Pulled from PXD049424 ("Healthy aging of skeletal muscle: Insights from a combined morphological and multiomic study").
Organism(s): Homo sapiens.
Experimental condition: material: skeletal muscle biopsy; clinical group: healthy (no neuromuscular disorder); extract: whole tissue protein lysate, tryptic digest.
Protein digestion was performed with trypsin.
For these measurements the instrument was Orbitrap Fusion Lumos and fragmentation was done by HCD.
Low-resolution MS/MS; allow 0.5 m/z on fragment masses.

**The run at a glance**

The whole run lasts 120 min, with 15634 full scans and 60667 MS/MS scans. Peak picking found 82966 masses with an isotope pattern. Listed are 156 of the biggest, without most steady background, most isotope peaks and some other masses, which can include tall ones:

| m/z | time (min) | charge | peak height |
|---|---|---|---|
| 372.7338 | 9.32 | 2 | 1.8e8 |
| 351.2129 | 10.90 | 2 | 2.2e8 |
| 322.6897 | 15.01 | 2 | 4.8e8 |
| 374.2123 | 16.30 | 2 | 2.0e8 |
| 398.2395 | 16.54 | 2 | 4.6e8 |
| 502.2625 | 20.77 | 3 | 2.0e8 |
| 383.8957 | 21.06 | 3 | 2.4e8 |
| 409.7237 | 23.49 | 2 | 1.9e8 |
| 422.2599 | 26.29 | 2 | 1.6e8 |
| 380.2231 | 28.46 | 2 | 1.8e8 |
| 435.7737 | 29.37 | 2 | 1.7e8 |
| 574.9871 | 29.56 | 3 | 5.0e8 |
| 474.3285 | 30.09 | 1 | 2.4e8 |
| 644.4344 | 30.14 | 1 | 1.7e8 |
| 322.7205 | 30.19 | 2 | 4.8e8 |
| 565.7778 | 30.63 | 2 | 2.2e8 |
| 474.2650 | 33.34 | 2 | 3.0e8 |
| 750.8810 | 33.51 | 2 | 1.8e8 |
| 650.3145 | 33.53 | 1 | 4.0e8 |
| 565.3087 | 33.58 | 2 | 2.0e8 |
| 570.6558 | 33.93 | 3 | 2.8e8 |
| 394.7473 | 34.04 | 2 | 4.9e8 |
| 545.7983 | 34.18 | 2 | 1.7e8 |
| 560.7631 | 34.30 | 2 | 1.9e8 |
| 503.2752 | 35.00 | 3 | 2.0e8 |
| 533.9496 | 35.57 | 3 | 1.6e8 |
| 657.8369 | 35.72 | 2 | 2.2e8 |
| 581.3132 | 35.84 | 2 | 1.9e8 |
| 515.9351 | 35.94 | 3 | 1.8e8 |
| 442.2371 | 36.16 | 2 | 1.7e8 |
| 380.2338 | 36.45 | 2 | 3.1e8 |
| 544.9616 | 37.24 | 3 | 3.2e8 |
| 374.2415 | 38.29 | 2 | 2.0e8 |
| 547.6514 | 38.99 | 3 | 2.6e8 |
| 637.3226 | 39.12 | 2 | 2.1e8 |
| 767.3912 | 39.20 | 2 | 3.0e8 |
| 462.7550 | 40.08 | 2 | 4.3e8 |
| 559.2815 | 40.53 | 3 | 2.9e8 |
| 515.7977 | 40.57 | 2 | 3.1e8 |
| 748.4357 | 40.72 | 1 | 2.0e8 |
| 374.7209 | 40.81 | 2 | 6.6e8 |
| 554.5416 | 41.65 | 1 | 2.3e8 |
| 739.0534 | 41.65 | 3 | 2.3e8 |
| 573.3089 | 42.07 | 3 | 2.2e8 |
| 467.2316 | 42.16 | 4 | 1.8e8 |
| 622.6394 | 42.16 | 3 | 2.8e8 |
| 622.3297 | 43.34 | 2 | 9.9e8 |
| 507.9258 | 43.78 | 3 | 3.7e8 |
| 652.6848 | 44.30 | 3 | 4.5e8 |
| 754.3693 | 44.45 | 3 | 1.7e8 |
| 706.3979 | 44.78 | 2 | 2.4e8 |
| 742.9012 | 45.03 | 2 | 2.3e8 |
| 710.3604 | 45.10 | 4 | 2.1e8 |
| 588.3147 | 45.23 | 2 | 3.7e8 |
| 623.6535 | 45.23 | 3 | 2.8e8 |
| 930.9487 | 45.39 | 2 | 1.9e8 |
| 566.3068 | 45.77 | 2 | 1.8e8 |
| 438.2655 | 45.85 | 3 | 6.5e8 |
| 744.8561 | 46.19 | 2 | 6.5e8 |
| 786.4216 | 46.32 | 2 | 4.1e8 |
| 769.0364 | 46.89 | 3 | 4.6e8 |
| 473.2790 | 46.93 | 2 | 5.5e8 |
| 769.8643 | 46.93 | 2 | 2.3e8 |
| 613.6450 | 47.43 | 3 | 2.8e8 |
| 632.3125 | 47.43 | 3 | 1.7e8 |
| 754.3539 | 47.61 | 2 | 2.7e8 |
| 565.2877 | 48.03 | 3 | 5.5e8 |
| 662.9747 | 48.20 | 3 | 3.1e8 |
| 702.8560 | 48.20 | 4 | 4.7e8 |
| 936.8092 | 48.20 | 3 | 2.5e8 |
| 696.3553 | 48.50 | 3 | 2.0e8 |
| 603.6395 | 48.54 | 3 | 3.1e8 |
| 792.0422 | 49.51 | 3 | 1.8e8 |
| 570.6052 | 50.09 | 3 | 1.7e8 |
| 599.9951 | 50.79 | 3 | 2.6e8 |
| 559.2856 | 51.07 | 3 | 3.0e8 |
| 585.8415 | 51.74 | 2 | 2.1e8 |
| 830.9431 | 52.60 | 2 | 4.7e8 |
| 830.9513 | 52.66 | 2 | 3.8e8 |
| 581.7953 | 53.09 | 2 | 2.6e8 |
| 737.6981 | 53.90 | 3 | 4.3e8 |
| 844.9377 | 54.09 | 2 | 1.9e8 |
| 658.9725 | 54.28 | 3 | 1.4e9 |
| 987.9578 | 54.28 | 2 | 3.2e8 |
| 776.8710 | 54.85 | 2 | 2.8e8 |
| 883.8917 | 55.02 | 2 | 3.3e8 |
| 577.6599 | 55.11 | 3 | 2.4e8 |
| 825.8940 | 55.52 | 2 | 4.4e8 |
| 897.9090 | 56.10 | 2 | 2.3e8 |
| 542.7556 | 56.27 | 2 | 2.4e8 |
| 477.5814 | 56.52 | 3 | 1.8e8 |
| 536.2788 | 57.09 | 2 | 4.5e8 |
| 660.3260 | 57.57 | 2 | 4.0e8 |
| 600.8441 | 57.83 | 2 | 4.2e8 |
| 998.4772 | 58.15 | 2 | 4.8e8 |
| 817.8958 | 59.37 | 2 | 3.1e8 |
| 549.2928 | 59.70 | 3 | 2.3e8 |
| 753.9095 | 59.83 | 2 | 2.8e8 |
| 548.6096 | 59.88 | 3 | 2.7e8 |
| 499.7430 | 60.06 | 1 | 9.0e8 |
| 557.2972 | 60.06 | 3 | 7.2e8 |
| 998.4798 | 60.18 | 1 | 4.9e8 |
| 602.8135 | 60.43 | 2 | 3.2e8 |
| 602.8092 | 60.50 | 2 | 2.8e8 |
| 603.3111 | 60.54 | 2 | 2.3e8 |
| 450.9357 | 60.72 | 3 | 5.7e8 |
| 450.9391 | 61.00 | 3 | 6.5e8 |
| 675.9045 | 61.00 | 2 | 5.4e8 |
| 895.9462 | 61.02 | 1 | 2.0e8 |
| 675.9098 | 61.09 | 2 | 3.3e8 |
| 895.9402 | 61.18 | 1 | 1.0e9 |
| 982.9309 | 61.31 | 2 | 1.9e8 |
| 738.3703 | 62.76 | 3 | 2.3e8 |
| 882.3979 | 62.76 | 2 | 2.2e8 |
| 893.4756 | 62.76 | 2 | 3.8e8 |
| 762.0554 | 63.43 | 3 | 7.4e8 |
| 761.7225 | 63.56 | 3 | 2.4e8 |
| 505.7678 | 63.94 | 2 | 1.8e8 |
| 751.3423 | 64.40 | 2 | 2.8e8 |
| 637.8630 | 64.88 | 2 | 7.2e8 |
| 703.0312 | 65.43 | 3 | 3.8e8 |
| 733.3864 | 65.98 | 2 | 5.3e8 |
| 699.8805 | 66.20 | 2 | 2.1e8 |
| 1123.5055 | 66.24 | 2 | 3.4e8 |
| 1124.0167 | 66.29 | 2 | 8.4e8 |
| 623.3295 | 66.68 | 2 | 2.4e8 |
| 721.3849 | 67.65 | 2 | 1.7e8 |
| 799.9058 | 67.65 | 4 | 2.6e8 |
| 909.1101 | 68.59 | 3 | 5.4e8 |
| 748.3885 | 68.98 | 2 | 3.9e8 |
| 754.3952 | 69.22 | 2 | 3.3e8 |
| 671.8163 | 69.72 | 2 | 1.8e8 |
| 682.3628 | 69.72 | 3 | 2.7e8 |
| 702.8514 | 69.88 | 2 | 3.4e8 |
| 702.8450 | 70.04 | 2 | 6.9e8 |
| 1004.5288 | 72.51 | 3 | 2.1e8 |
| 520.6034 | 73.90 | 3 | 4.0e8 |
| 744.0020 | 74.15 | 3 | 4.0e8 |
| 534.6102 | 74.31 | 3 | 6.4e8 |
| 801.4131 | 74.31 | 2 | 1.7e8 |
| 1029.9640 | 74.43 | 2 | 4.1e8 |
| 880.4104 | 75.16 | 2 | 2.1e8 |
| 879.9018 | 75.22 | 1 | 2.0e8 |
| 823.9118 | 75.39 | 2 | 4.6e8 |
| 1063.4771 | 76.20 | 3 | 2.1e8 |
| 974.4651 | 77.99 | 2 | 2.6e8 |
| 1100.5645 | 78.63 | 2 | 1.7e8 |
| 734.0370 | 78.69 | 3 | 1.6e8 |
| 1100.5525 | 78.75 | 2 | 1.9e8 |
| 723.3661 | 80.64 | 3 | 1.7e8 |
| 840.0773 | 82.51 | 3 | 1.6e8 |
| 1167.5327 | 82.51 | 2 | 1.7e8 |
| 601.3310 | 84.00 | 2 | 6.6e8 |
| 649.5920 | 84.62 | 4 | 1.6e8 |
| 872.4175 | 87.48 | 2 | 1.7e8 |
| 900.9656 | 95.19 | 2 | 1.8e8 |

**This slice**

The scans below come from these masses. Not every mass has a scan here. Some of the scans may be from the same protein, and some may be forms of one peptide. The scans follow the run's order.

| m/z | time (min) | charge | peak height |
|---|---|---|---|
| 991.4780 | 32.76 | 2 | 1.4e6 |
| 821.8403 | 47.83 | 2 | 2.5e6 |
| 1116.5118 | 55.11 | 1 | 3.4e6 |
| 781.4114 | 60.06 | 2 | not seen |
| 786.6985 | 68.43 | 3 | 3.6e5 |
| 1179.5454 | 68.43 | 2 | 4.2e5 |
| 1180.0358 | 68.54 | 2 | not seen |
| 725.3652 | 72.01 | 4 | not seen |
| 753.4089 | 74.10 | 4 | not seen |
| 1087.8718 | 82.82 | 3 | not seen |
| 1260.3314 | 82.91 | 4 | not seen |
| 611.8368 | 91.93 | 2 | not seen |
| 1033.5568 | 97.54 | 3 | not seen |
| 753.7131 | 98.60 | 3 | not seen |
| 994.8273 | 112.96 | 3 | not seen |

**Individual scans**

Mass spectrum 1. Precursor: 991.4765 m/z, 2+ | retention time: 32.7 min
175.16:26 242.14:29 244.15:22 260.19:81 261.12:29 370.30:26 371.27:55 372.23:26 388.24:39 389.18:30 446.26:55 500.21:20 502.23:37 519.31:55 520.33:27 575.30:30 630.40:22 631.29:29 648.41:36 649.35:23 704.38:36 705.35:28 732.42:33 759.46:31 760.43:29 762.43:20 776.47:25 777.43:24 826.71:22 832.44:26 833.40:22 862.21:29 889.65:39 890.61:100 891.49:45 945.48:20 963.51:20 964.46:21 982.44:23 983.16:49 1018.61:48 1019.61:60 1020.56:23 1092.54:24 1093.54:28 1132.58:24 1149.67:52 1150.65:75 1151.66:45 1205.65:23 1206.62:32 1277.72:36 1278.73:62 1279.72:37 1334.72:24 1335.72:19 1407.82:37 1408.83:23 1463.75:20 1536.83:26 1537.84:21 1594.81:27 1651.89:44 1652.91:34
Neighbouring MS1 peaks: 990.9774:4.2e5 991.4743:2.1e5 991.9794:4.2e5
Possible sequences:
  AMKDEEKMELQ[Deamidated]EMQLK: 0.40
  AMKDEEKMEIQ[Deamidated]EMQLK: 0.40
These differ only by I and L, which have the same mass.
From: Tropomyosin beta chain (TPM2, P07951) (or a close relative), if the peptide is right
Annotation (best match): 175.16: a2; 260.19: y2; 370.30: y3-H2O; 371.27: y3-NH3; 388.24: y3; 446.26: b4; 519.31: y4; 575.30: b5; 630.40: y5-H2O; 648.41: y5; 704.38: b6; 732.42: b12^2; 759.46: y6-H2O; 777.43: y6; 826.71: y13^2; 832.44: b7; 862.21: b14^2; 890.61: y7 or y14^2; 945.48: b8-H2O; 963.51: b8; 982.44: parent-H2O^2; 1019.61: y8; 1020.56: y8 M+1; 1092.54: b9; 1132.58: y9-H2O; 1150.65: y9; 1151.66: y9 M+1; 1205.65: b10; 1278.73: y10; 1279.72: y10 M+1; 1334.72: b11; 1335.72: b11 M+1; 1407.82: y11; 1408.83: y11 M+1; 1463.75: b12; 1536.83: y12; 1537.84: y12 M+1; 1594.81: b13; 1651.89: y13; 1652.91: y13 M+1

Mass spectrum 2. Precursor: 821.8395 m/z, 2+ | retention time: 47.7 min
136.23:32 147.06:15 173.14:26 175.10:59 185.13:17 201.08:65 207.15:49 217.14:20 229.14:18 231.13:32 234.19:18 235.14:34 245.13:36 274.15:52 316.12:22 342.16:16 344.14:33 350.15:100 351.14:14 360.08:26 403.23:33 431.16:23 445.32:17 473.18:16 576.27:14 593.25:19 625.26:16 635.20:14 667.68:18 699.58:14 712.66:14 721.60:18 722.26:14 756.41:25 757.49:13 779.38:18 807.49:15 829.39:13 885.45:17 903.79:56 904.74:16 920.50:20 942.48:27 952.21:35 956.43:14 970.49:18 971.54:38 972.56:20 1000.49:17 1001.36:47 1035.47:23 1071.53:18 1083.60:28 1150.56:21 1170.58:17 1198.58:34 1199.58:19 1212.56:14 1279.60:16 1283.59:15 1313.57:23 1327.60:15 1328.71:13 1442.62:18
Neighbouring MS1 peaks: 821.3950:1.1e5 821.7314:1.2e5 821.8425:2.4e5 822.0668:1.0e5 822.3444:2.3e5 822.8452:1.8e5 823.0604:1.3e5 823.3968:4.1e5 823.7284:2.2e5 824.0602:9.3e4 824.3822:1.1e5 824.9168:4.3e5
Possible sequences: unidentified

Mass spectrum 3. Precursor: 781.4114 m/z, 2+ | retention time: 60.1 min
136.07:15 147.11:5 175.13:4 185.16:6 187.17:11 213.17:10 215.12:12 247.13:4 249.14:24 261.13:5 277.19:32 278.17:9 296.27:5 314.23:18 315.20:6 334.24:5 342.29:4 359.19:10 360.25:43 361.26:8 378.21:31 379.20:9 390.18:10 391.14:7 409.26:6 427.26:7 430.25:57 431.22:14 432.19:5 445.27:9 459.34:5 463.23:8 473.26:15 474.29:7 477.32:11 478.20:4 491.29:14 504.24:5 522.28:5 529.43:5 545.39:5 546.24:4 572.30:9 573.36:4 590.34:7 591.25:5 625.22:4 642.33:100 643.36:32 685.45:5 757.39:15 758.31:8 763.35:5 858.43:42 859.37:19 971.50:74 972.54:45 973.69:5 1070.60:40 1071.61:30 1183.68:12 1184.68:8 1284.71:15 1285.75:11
Possible sequences:
  LYTLVLTDPDAPSR via the M+1 peak: 0.85
From: Phosphatidylethanolamine-binding protein 1 (PEBP1, P30086)
Annotation: 136.07: Imm-Y; 175.13: y1; 249.14: a2; 277.19: b2; 342.29: y3-NH3; 359.19: y3; 360.25: b3-H2O; 361.26: b3-H2O M+1; 378.21: b3; 379.20: b3 M+1; 430.25: y4; 431.22: y4 M+1; 463.23: a4; 473.26: b4-H2O; 477.32: y9-H2O^2; 491.29: b4; 545.39: y5; 572.30: b5-H2O; 590.34: b5; 642.33: y6; 643.36: y6 M+1; 685.45: b6-H2O; 757.39: y7; 758.31: y7 M+1; 858.43: y8; 859.37: y8 M+1; 971.50: y9; 972.54: y9 M+1; 1070.60: y10; 1071.61: y10 M+1; 1183.68: y11; 1284.71: y12; 1285.75: y12 M+1

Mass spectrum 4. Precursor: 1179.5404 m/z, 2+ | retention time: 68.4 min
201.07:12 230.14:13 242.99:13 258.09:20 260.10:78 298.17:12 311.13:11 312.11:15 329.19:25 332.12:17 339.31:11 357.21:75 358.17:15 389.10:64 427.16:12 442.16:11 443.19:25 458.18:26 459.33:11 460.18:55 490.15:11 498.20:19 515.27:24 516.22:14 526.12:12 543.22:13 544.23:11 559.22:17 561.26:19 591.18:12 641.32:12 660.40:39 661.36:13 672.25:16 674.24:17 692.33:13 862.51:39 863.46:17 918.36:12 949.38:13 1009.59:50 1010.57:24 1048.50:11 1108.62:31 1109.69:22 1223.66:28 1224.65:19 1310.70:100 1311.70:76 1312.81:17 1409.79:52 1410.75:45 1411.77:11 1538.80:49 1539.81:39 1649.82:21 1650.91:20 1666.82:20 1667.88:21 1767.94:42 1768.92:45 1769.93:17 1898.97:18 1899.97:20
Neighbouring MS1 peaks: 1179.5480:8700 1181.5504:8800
Possible sequences:
  MQEAMTQEVSDVFSDTTTPIK: 0.99
From: Vinculin (VCL, P18206)
Annotation: 242.99: b2-NH3; 260.10: b2; 339.31: y3-H2O; 357.21: y3; 358.17: y3 M+1; 389.10: b3; 442.16: b4-H2O; 443.19: b4-NH3; 458.18: y4; 460.18: b4; 591.18: b5; 660.40: y6; 661.36: y6 M+1; 674.24: b6-H2O; 692.33: b6; 862.51: y8; 863.46: y8 M+1; 949.38: b8; 1009.59: y9; 1010.57: y9 M+1; 1048.50: b9; 1108.62: y10; 1109.69: y10 M+1; 1223.66: y11; 1224.65: y11 M+1; 1310.70: y12; 1311.70: y12 M+1; 1409.79: y13; 1410.75: y13 M+1; 1538.80: y14; 1539.81: y14 M+1; 1649.82: y15-NH3; 1650.91: y15-NH3 M+1; 1666.82: y15; 1667.88: y15 M+1; 1767.94: y16; 1768.92: y16 M+1; 1898.97: y17; 1899.97: y17 M+1

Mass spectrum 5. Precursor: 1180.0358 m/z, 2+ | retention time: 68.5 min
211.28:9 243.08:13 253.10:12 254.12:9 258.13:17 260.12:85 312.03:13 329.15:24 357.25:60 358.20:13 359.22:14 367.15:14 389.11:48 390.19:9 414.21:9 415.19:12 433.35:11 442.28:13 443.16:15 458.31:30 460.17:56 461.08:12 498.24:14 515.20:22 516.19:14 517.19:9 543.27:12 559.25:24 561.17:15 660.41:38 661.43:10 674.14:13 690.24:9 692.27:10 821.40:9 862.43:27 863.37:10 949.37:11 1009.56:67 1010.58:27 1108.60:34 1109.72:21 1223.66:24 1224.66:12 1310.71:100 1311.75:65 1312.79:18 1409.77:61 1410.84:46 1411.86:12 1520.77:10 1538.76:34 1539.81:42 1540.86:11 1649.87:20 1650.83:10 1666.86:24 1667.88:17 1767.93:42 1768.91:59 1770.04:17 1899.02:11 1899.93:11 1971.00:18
Compared with scan 4, this peptide measures about 0.99 Da heavier. Recurring here: that scan's y6, y8, y9, y10, y11, y12, y13 and y14.
Possible sequences:
  MQEAMTQ[Deamidated]EVSDVFSDTTTPIK: 0.75
  MQEAMTQEVSDVFSDTTTPIK via the M+1 peak: 0.20
A deamidated peptide is hard to tell from a heavier isotope of the unmodified one.
From: Vinculin (VCL, P18206)
Annotation (best match): 243.08: b2-NH3; 260.12: b2 or y2; 357.25: y3; 358.20: y3 M+1; 389.11: b3; 390.19: b3 M+1; 442.28: b4-H2O; 443.16: b4-NH3; 458.31: y4; 460.17: b4; 461.08: b4 M+1; 559.25: y5; 660.41: y6; 661.43: y6 M+1; 674.14: b6-H2O; 692.27: b6; 821.40: b7; 862.43: y8; 863.37: y8 M+1; 1009.56: y9; 1010.58: y9 M+1; 1108.60: y10; 1109.72: y10 M+1; 1223.66: y11; 1224.66: y11 M+1; 1310.71: y12; 1311.75: y12 M+1; 1409.77: y13; 1410.84: y13 M+1; 1520.77: y14-H2O; 1538.76: y14; 1649.87: y15-H2O; 1768.91: y16; 1770.04: y16 M+1; 1899.93: y17; 1971.00: y18

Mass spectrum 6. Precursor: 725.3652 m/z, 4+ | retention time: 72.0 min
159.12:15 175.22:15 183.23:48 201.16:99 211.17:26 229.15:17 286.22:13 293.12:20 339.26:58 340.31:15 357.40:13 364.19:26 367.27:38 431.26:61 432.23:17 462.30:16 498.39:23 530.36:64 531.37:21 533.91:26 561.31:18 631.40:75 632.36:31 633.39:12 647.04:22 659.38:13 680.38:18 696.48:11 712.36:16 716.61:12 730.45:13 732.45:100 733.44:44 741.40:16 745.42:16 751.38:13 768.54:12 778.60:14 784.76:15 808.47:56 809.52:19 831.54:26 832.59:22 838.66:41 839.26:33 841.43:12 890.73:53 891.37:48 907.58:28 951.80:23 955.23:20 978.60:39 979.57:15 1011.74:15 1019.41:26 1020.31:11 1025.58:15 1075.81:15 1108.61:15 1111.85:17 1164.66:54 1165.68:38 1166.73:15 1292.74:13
Possible sequences:
  EVGVYEALKDDSWLKGEFVTTVQQR via the M+1 peak: 0.45
From: Malate dehydrogenase, cytoplasmic (MDH1, P40925), if the peptide is right
Annotation: 159.12: Imm-W; 175.22: y1; 201.16: a2; 211.17: b2-H2O; 229.15: b2; 286.22: b3; 339.26: b6^2; 431.26: y3; 432.23: y3 M+1; 530.36: y4; 531.37: y4 M+1; 631.40: y5; 632.36: y5 M+1; 647.04: y11^2; 659.38: b6-H2O; 730.45: b7-H2O; 732.45: y6; 733.44: y6 M+1; 741.40: y19^3; 831.54: y7; 838.66: y21^3; 890.73: y23^3; 955.23: y16^2; 978.60: y8; 979.57: y8 M+1; 1019.41: y17^2; 1075.81: y18^2; 1164.66: y10; 1165.68: y10 M+1; 1292.74: y11

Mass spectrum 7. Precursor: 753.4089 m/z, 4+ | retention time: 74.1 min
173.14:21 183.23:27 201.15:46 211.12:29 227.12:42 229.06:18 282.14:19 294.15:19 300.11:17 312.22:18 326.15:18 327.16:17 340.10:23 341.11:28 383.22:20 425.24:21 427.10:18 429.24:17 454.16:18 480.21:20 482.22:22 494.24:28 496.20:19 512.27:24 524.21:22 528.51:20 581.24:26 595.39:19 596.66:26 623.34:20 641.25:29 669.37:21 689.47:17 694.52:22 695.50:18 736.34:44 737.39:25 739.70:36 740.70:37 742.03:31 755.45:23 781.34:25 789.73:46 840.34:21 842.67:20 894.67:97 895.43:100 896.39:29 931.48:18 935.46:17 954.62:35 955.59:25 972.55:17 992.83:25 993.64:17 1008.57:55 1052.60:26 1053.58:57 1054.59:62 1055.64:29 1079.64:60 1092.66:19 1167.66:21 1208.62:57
Possible sequences: not identified

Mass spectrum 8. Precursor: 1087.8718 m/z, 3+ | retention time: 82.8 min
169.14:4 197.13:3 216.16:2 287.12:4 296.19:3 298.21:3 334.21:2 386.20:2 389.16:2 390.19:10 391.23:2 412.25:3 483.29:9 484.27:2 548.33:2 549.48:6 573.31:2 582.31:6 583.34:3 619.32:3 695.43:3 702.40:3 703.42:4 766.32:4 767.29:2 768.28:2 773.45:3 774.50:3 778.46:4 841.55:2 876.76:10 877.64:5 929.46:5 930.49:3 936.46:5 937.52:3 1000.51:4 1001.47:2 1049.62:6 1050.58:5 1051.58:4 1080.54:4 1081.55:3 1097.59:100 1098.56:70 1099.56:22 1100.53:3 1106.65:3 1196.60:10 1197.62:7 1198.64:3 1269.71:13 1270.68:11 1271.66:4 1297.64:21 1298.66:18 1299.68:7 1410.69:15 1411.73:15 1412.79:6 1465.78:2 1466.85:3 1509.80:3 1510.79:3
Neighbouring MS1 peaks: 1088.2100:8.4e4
Possible sequences:
  MKEIAEAYLGYPVTN[Deamidated]AVITVPAYFNDSQR: 0.85
From: Heat shock 70 kDa protein 1A (HSPA1A, P0DMV8)
Annotation: 389.16: b3; 390.19: y3; 391.23: y3 M+1; 549.48: y9^2; 573.31: b5; 619.32: y5; 702.40: b6; 766.32: y6; 767.29: y6 M+1; 773.45: b7; 841.55: b15^2; 876.76: b16^2; 929.46: y7; 930.49: y7 M+1; 936.46: b8; 937.52: b8 M+1; 1000.51: y8; 1001.47: y8 M+1; 1049.62: b9; 1050.58: b9 M+1; 1080.54: y9-NH3; 1081.55: y9-NH3 M+1; 1097.59: y9; 1098.56: y9 M+1; 1106.65: b10; 1196.60: y10; 1197.62: y10 M+1; 1269.71: b11; 1270.68: b11 M+1; 1297.64: y11; 1298.66: y11 M+1; 1410.69: y12; 1411.73: y12 M+1; 1465.78: b13; 1466.85: b13 M+1; 1509.80: y13

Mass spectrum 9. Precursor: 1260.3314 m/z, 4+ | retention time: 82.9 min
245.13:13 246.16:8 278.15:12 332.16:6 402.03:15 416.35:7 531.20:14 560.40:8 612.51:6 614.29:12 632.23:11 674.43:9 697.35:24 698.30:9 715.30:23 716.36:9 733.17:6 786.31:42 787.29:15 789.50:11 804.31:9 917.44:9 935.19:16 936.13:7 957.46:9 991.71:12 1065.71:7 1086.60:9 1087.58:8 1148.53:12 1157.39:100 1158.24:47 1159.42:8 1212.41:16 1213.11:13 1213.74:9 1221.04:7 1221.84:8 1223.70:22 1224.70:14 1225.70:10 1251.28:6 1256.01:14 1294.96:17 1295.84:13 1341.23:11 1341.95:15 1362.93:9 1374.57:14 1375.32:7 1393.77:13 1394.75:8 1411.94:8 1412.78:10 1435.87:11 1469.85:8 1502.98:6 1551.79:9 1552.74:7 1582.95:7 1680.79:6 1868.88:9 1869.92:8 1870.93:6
Possible sequences: not identified

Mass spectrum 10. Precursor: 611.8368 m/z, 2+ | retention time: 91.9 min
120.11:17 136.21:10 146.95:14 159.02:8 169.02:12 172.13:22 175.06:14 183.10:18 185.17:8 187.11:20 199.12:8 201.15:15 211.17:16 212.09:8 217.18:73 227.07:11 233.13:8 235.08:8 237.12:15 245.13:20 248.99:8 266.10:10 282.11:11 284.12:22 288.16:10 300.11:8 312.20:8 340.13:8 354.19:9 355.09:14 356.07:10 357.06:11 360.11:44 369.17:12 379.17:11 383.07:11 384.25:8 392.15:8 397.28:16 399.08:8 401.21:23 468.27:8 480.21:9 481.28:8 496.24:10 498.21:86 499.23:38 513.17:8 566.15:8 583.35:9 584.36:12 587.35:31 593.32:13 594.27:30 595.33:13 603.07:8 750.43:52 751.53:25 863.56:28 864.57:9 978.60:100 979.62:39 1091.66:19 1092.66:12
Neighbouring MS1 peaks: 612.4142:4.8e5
Possible sequences:
  MLDIYWLLR: 0.99
From: E3 ubiquitin-protein ligase RNF123 (RNF123, Q5XPI4)
Annotation: 136.21: Imm-Y; 159.02: Imm-W; 175.06: y1; 217.18: a2; 227.07: b2-H2O; 245.13: b2; 288.16: y2; 360.11: b3; 401.21: y3; 587.35: y4; 603.07: parent-H2O^2; 750.43: y5; 751.53: y5 M+1; 863.56: y6; 864.57: y6 M+1; 978.60: y7; 979.62: y7 M+1; 1091.66: y8; 1092.66: y8 M+1

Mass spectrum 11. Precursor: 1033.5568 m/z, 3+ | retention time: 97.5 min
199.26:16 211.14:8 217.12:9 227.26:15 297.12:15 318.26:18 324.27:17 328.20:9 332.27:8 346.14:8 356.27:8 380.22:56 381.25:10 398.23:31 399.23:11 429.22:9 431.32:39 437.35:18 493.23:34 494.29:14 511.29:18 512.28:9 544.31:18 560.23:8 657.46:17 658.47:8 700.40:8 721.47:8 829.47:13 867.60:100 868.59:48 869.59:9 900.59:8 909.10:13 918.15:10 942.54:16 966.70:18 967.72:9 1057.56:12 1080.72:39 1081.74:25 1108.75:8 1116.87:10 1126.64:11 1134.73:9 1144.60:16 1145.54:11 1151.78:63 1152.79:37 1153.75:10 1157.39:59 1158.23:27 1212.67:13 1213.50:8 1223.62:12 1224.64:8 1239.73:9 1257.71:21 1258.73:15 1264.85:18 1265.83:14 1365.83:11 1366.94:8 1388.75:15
Possible sequences:
  LLESKEELDSLMTDETIANVPILILGNK: 0.99
From: Small COPII coat GTPase SAR1B (SAR1B, Q9Y6B6)
Annotation: 199.26: a2; 227.26: b2; 318.26: y3; 328.20: a3; 356.27: b3; 431.32: y4; 544.31: y5; 657.46: y6; 658.47: y6 M+1; 700.40: b6; 829.47: b7; 867.60: y8; 868.59: y8 M+1; 909.10: b16-H2O^2; 918.15: b16^2; 942.54: b8; 966.70: y9; 967.72: y9 M+1; 1057.56: b9; 1080.72: y10; 1081.74: y10 M+1; 1116.87: b20^2; 1126.64: b10-H2O or y21-H2O^2; 1134.73: y11-NH3; 1144.60: b10; 1145.54: b10 M+1; 1151.78: y11; 1152.79: y11 M+1; 1212.67: b22-H2O^2; 1239.73: b11-H2O; 1257.71: b11; 1258.73: b11 M+1; 1264.85: y12; 1265.83: y12 M+1; 1365.83: y13; 1366.94: y13 M+1; 1388.75: b12

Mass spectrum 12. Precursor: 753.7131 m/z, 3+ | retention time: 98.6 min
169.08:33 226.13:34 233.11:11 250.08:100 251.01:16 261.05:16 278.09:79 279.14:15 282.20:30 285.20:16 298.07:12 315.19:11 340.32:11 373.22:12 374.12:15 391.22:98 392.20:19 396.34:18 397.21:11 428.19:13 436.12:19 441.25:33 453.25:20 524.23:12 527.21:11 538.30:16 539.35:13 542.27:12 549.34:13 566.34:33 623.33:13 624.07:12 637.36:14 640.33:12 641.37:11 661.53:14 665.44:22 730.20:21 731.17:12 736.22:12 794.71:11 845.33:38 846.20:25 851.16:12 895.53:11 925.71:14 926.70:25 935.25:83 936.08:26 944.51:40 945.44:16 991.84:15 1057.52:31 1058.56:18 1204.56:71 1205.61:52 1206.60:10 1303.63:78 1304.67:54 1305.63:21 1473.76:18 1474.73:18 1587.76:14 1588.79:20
Possible sequences:
  NYLPAINGIVFLVDCADHER: 0.99
From: Small COPII coat GTPase SAR1B (SAR1B, Q9Y6B6)
Annotation: 250.08: a2; 261.05: b2-NH3; 278.09: b2; 373.22: b3-H2O; 374.12: b3-NH3; 391.22: b3; 392.20: b3 M+1; 441.25: y3; 538.30: y4-H2O; 542.27: b5-NH3; 661.53: y18^3; 730.20: y6; 731.17: y6 M+1; 794.71: y14^2; 845.33: y7; 846.20: y7 M+1; 851.16: y15^2; 935.25: y17^2; 944.51: y8; 945.44: y8 M+1; 991.84: y18^2; 1057.52: y9; 1058.56: y9 M+1; 1204.56: y10; 1205.61: y10 M+1; 1303.63: y11; 1304.67: y11 M+1; 1473.76: y13; 1474.73: y13 M+1; 1587.76: y14

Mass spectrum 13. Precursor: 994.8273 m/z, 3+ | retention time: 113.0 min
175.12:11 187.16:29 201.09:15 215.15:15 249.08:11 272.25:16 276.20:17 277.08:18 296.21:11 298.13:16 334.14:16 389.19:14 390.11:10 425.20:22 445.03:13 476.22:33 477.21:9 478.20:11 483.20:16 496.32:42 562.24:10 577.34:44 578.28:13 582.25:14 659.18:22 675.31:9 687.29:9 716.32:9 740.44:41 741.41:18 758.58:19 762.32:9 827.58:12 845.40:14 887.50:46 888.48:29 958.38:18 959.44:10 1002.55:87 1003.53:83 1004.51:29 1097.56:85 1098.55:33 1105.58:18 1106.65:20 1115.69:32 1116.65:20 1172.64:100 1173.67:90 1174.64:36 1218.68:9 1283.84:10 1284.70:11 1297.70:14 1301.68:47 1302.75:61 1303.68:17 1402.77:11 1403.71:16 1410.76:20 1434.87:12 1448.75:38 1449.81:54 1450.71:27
Possible sequences:
  TLSSSTQASLEIDSLFEGIDFYTSITR via the M+1 peak: 0.90
From: Heat shock 70 kDa protein 1A (HSPA1A, P0DMV8)
Annotation: 175.12: y1; 187.16: a2; 215.15: b2; 276.20: y2; 389.19: b4 or y3; 476.22: b5 or y4; 577.34: y5 or b6; 687.29: b7-H2O; 740.44: y6; 741.41: y6 M+1; 758.58: b15-H2O^2; 845.40: b9-H2O; 887.50: y7; 888.48: y7 M+1; 1002.55: y8; 1097.56: y9-H2O; 1098.55: y9-H2O M+1; 1105.58: b11; 1115.69: y9; 1116.65: y9 M+1; 1172.64: y10; 1173.67: y10 M+1; 1218.68: b12; 1284.70: y11-NH3; 1301.68: y11; 1448.75: y12

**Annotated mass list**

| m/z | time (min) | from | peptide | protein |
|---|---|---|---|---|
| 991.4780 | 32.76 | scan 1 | AMKDEEKMELQ[Deamidated]EMQLK (only a guess) | TPM2 (or a close relative), if the peptide is right |
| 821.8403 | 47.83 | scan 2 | unassigned | - |
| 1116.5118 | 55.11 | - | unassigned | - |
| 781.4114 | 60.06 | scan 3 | LYTLVLTDPDAPSR via the M+1 peak | PEBP1 |
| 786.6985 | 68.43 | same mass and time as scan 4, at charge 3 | MQEAMTQEVSDVFSDTTTPIK | VCL |
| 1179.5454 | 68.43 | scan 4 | MQEAMTQEVSDVFSDTTTPIK | VCL |
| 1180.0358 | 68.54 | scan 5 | MQEAMTQ[Deamidated]EVSDVFSDTTTPIK (uncertain) | VCL |
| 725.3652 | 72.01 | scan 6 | EVGVYEALKDDSWLKGEFVTTVQQR via the M+1 peak (only a guess) | MDH1, if the peptide is right |
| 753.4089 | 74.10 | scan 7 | unassigned | - |
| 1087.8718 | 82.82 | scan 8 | MKEIAEAYLGYPVTN[Deamidated]AVITVPAYFNDSQR | HSPA1A |
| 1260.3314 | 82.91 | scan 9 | unassigned | - |
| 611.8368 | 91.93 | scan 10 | MLDIYWLLR | RNF123 |
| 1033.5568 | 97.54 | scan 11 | LLESKEELDSLMTDETIANVPILILGNK | SAR1B |
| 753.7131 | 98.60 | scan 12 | NYLPAINGIVFLVDCADHER | SAR1B |
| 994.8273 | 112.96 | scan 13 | TLSSSTQASLEIDSLFEGIDFYTSITR via the M+1 peak | HSPA1A |

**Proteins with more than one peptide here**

- Scans 8 and 13: 2 peptides of Heat shock 70 kDa protein 1A (HSPA1A, P0DMV8). These scans cover residues 127-155 and 273-299 of its 641 residues.
- Scans 11 and 12: 2 peptides of Small COPII coat GTPase SAR1B (SAR1B, Q9Y6B6). These scans cover residues 88-135 of its 198 residues.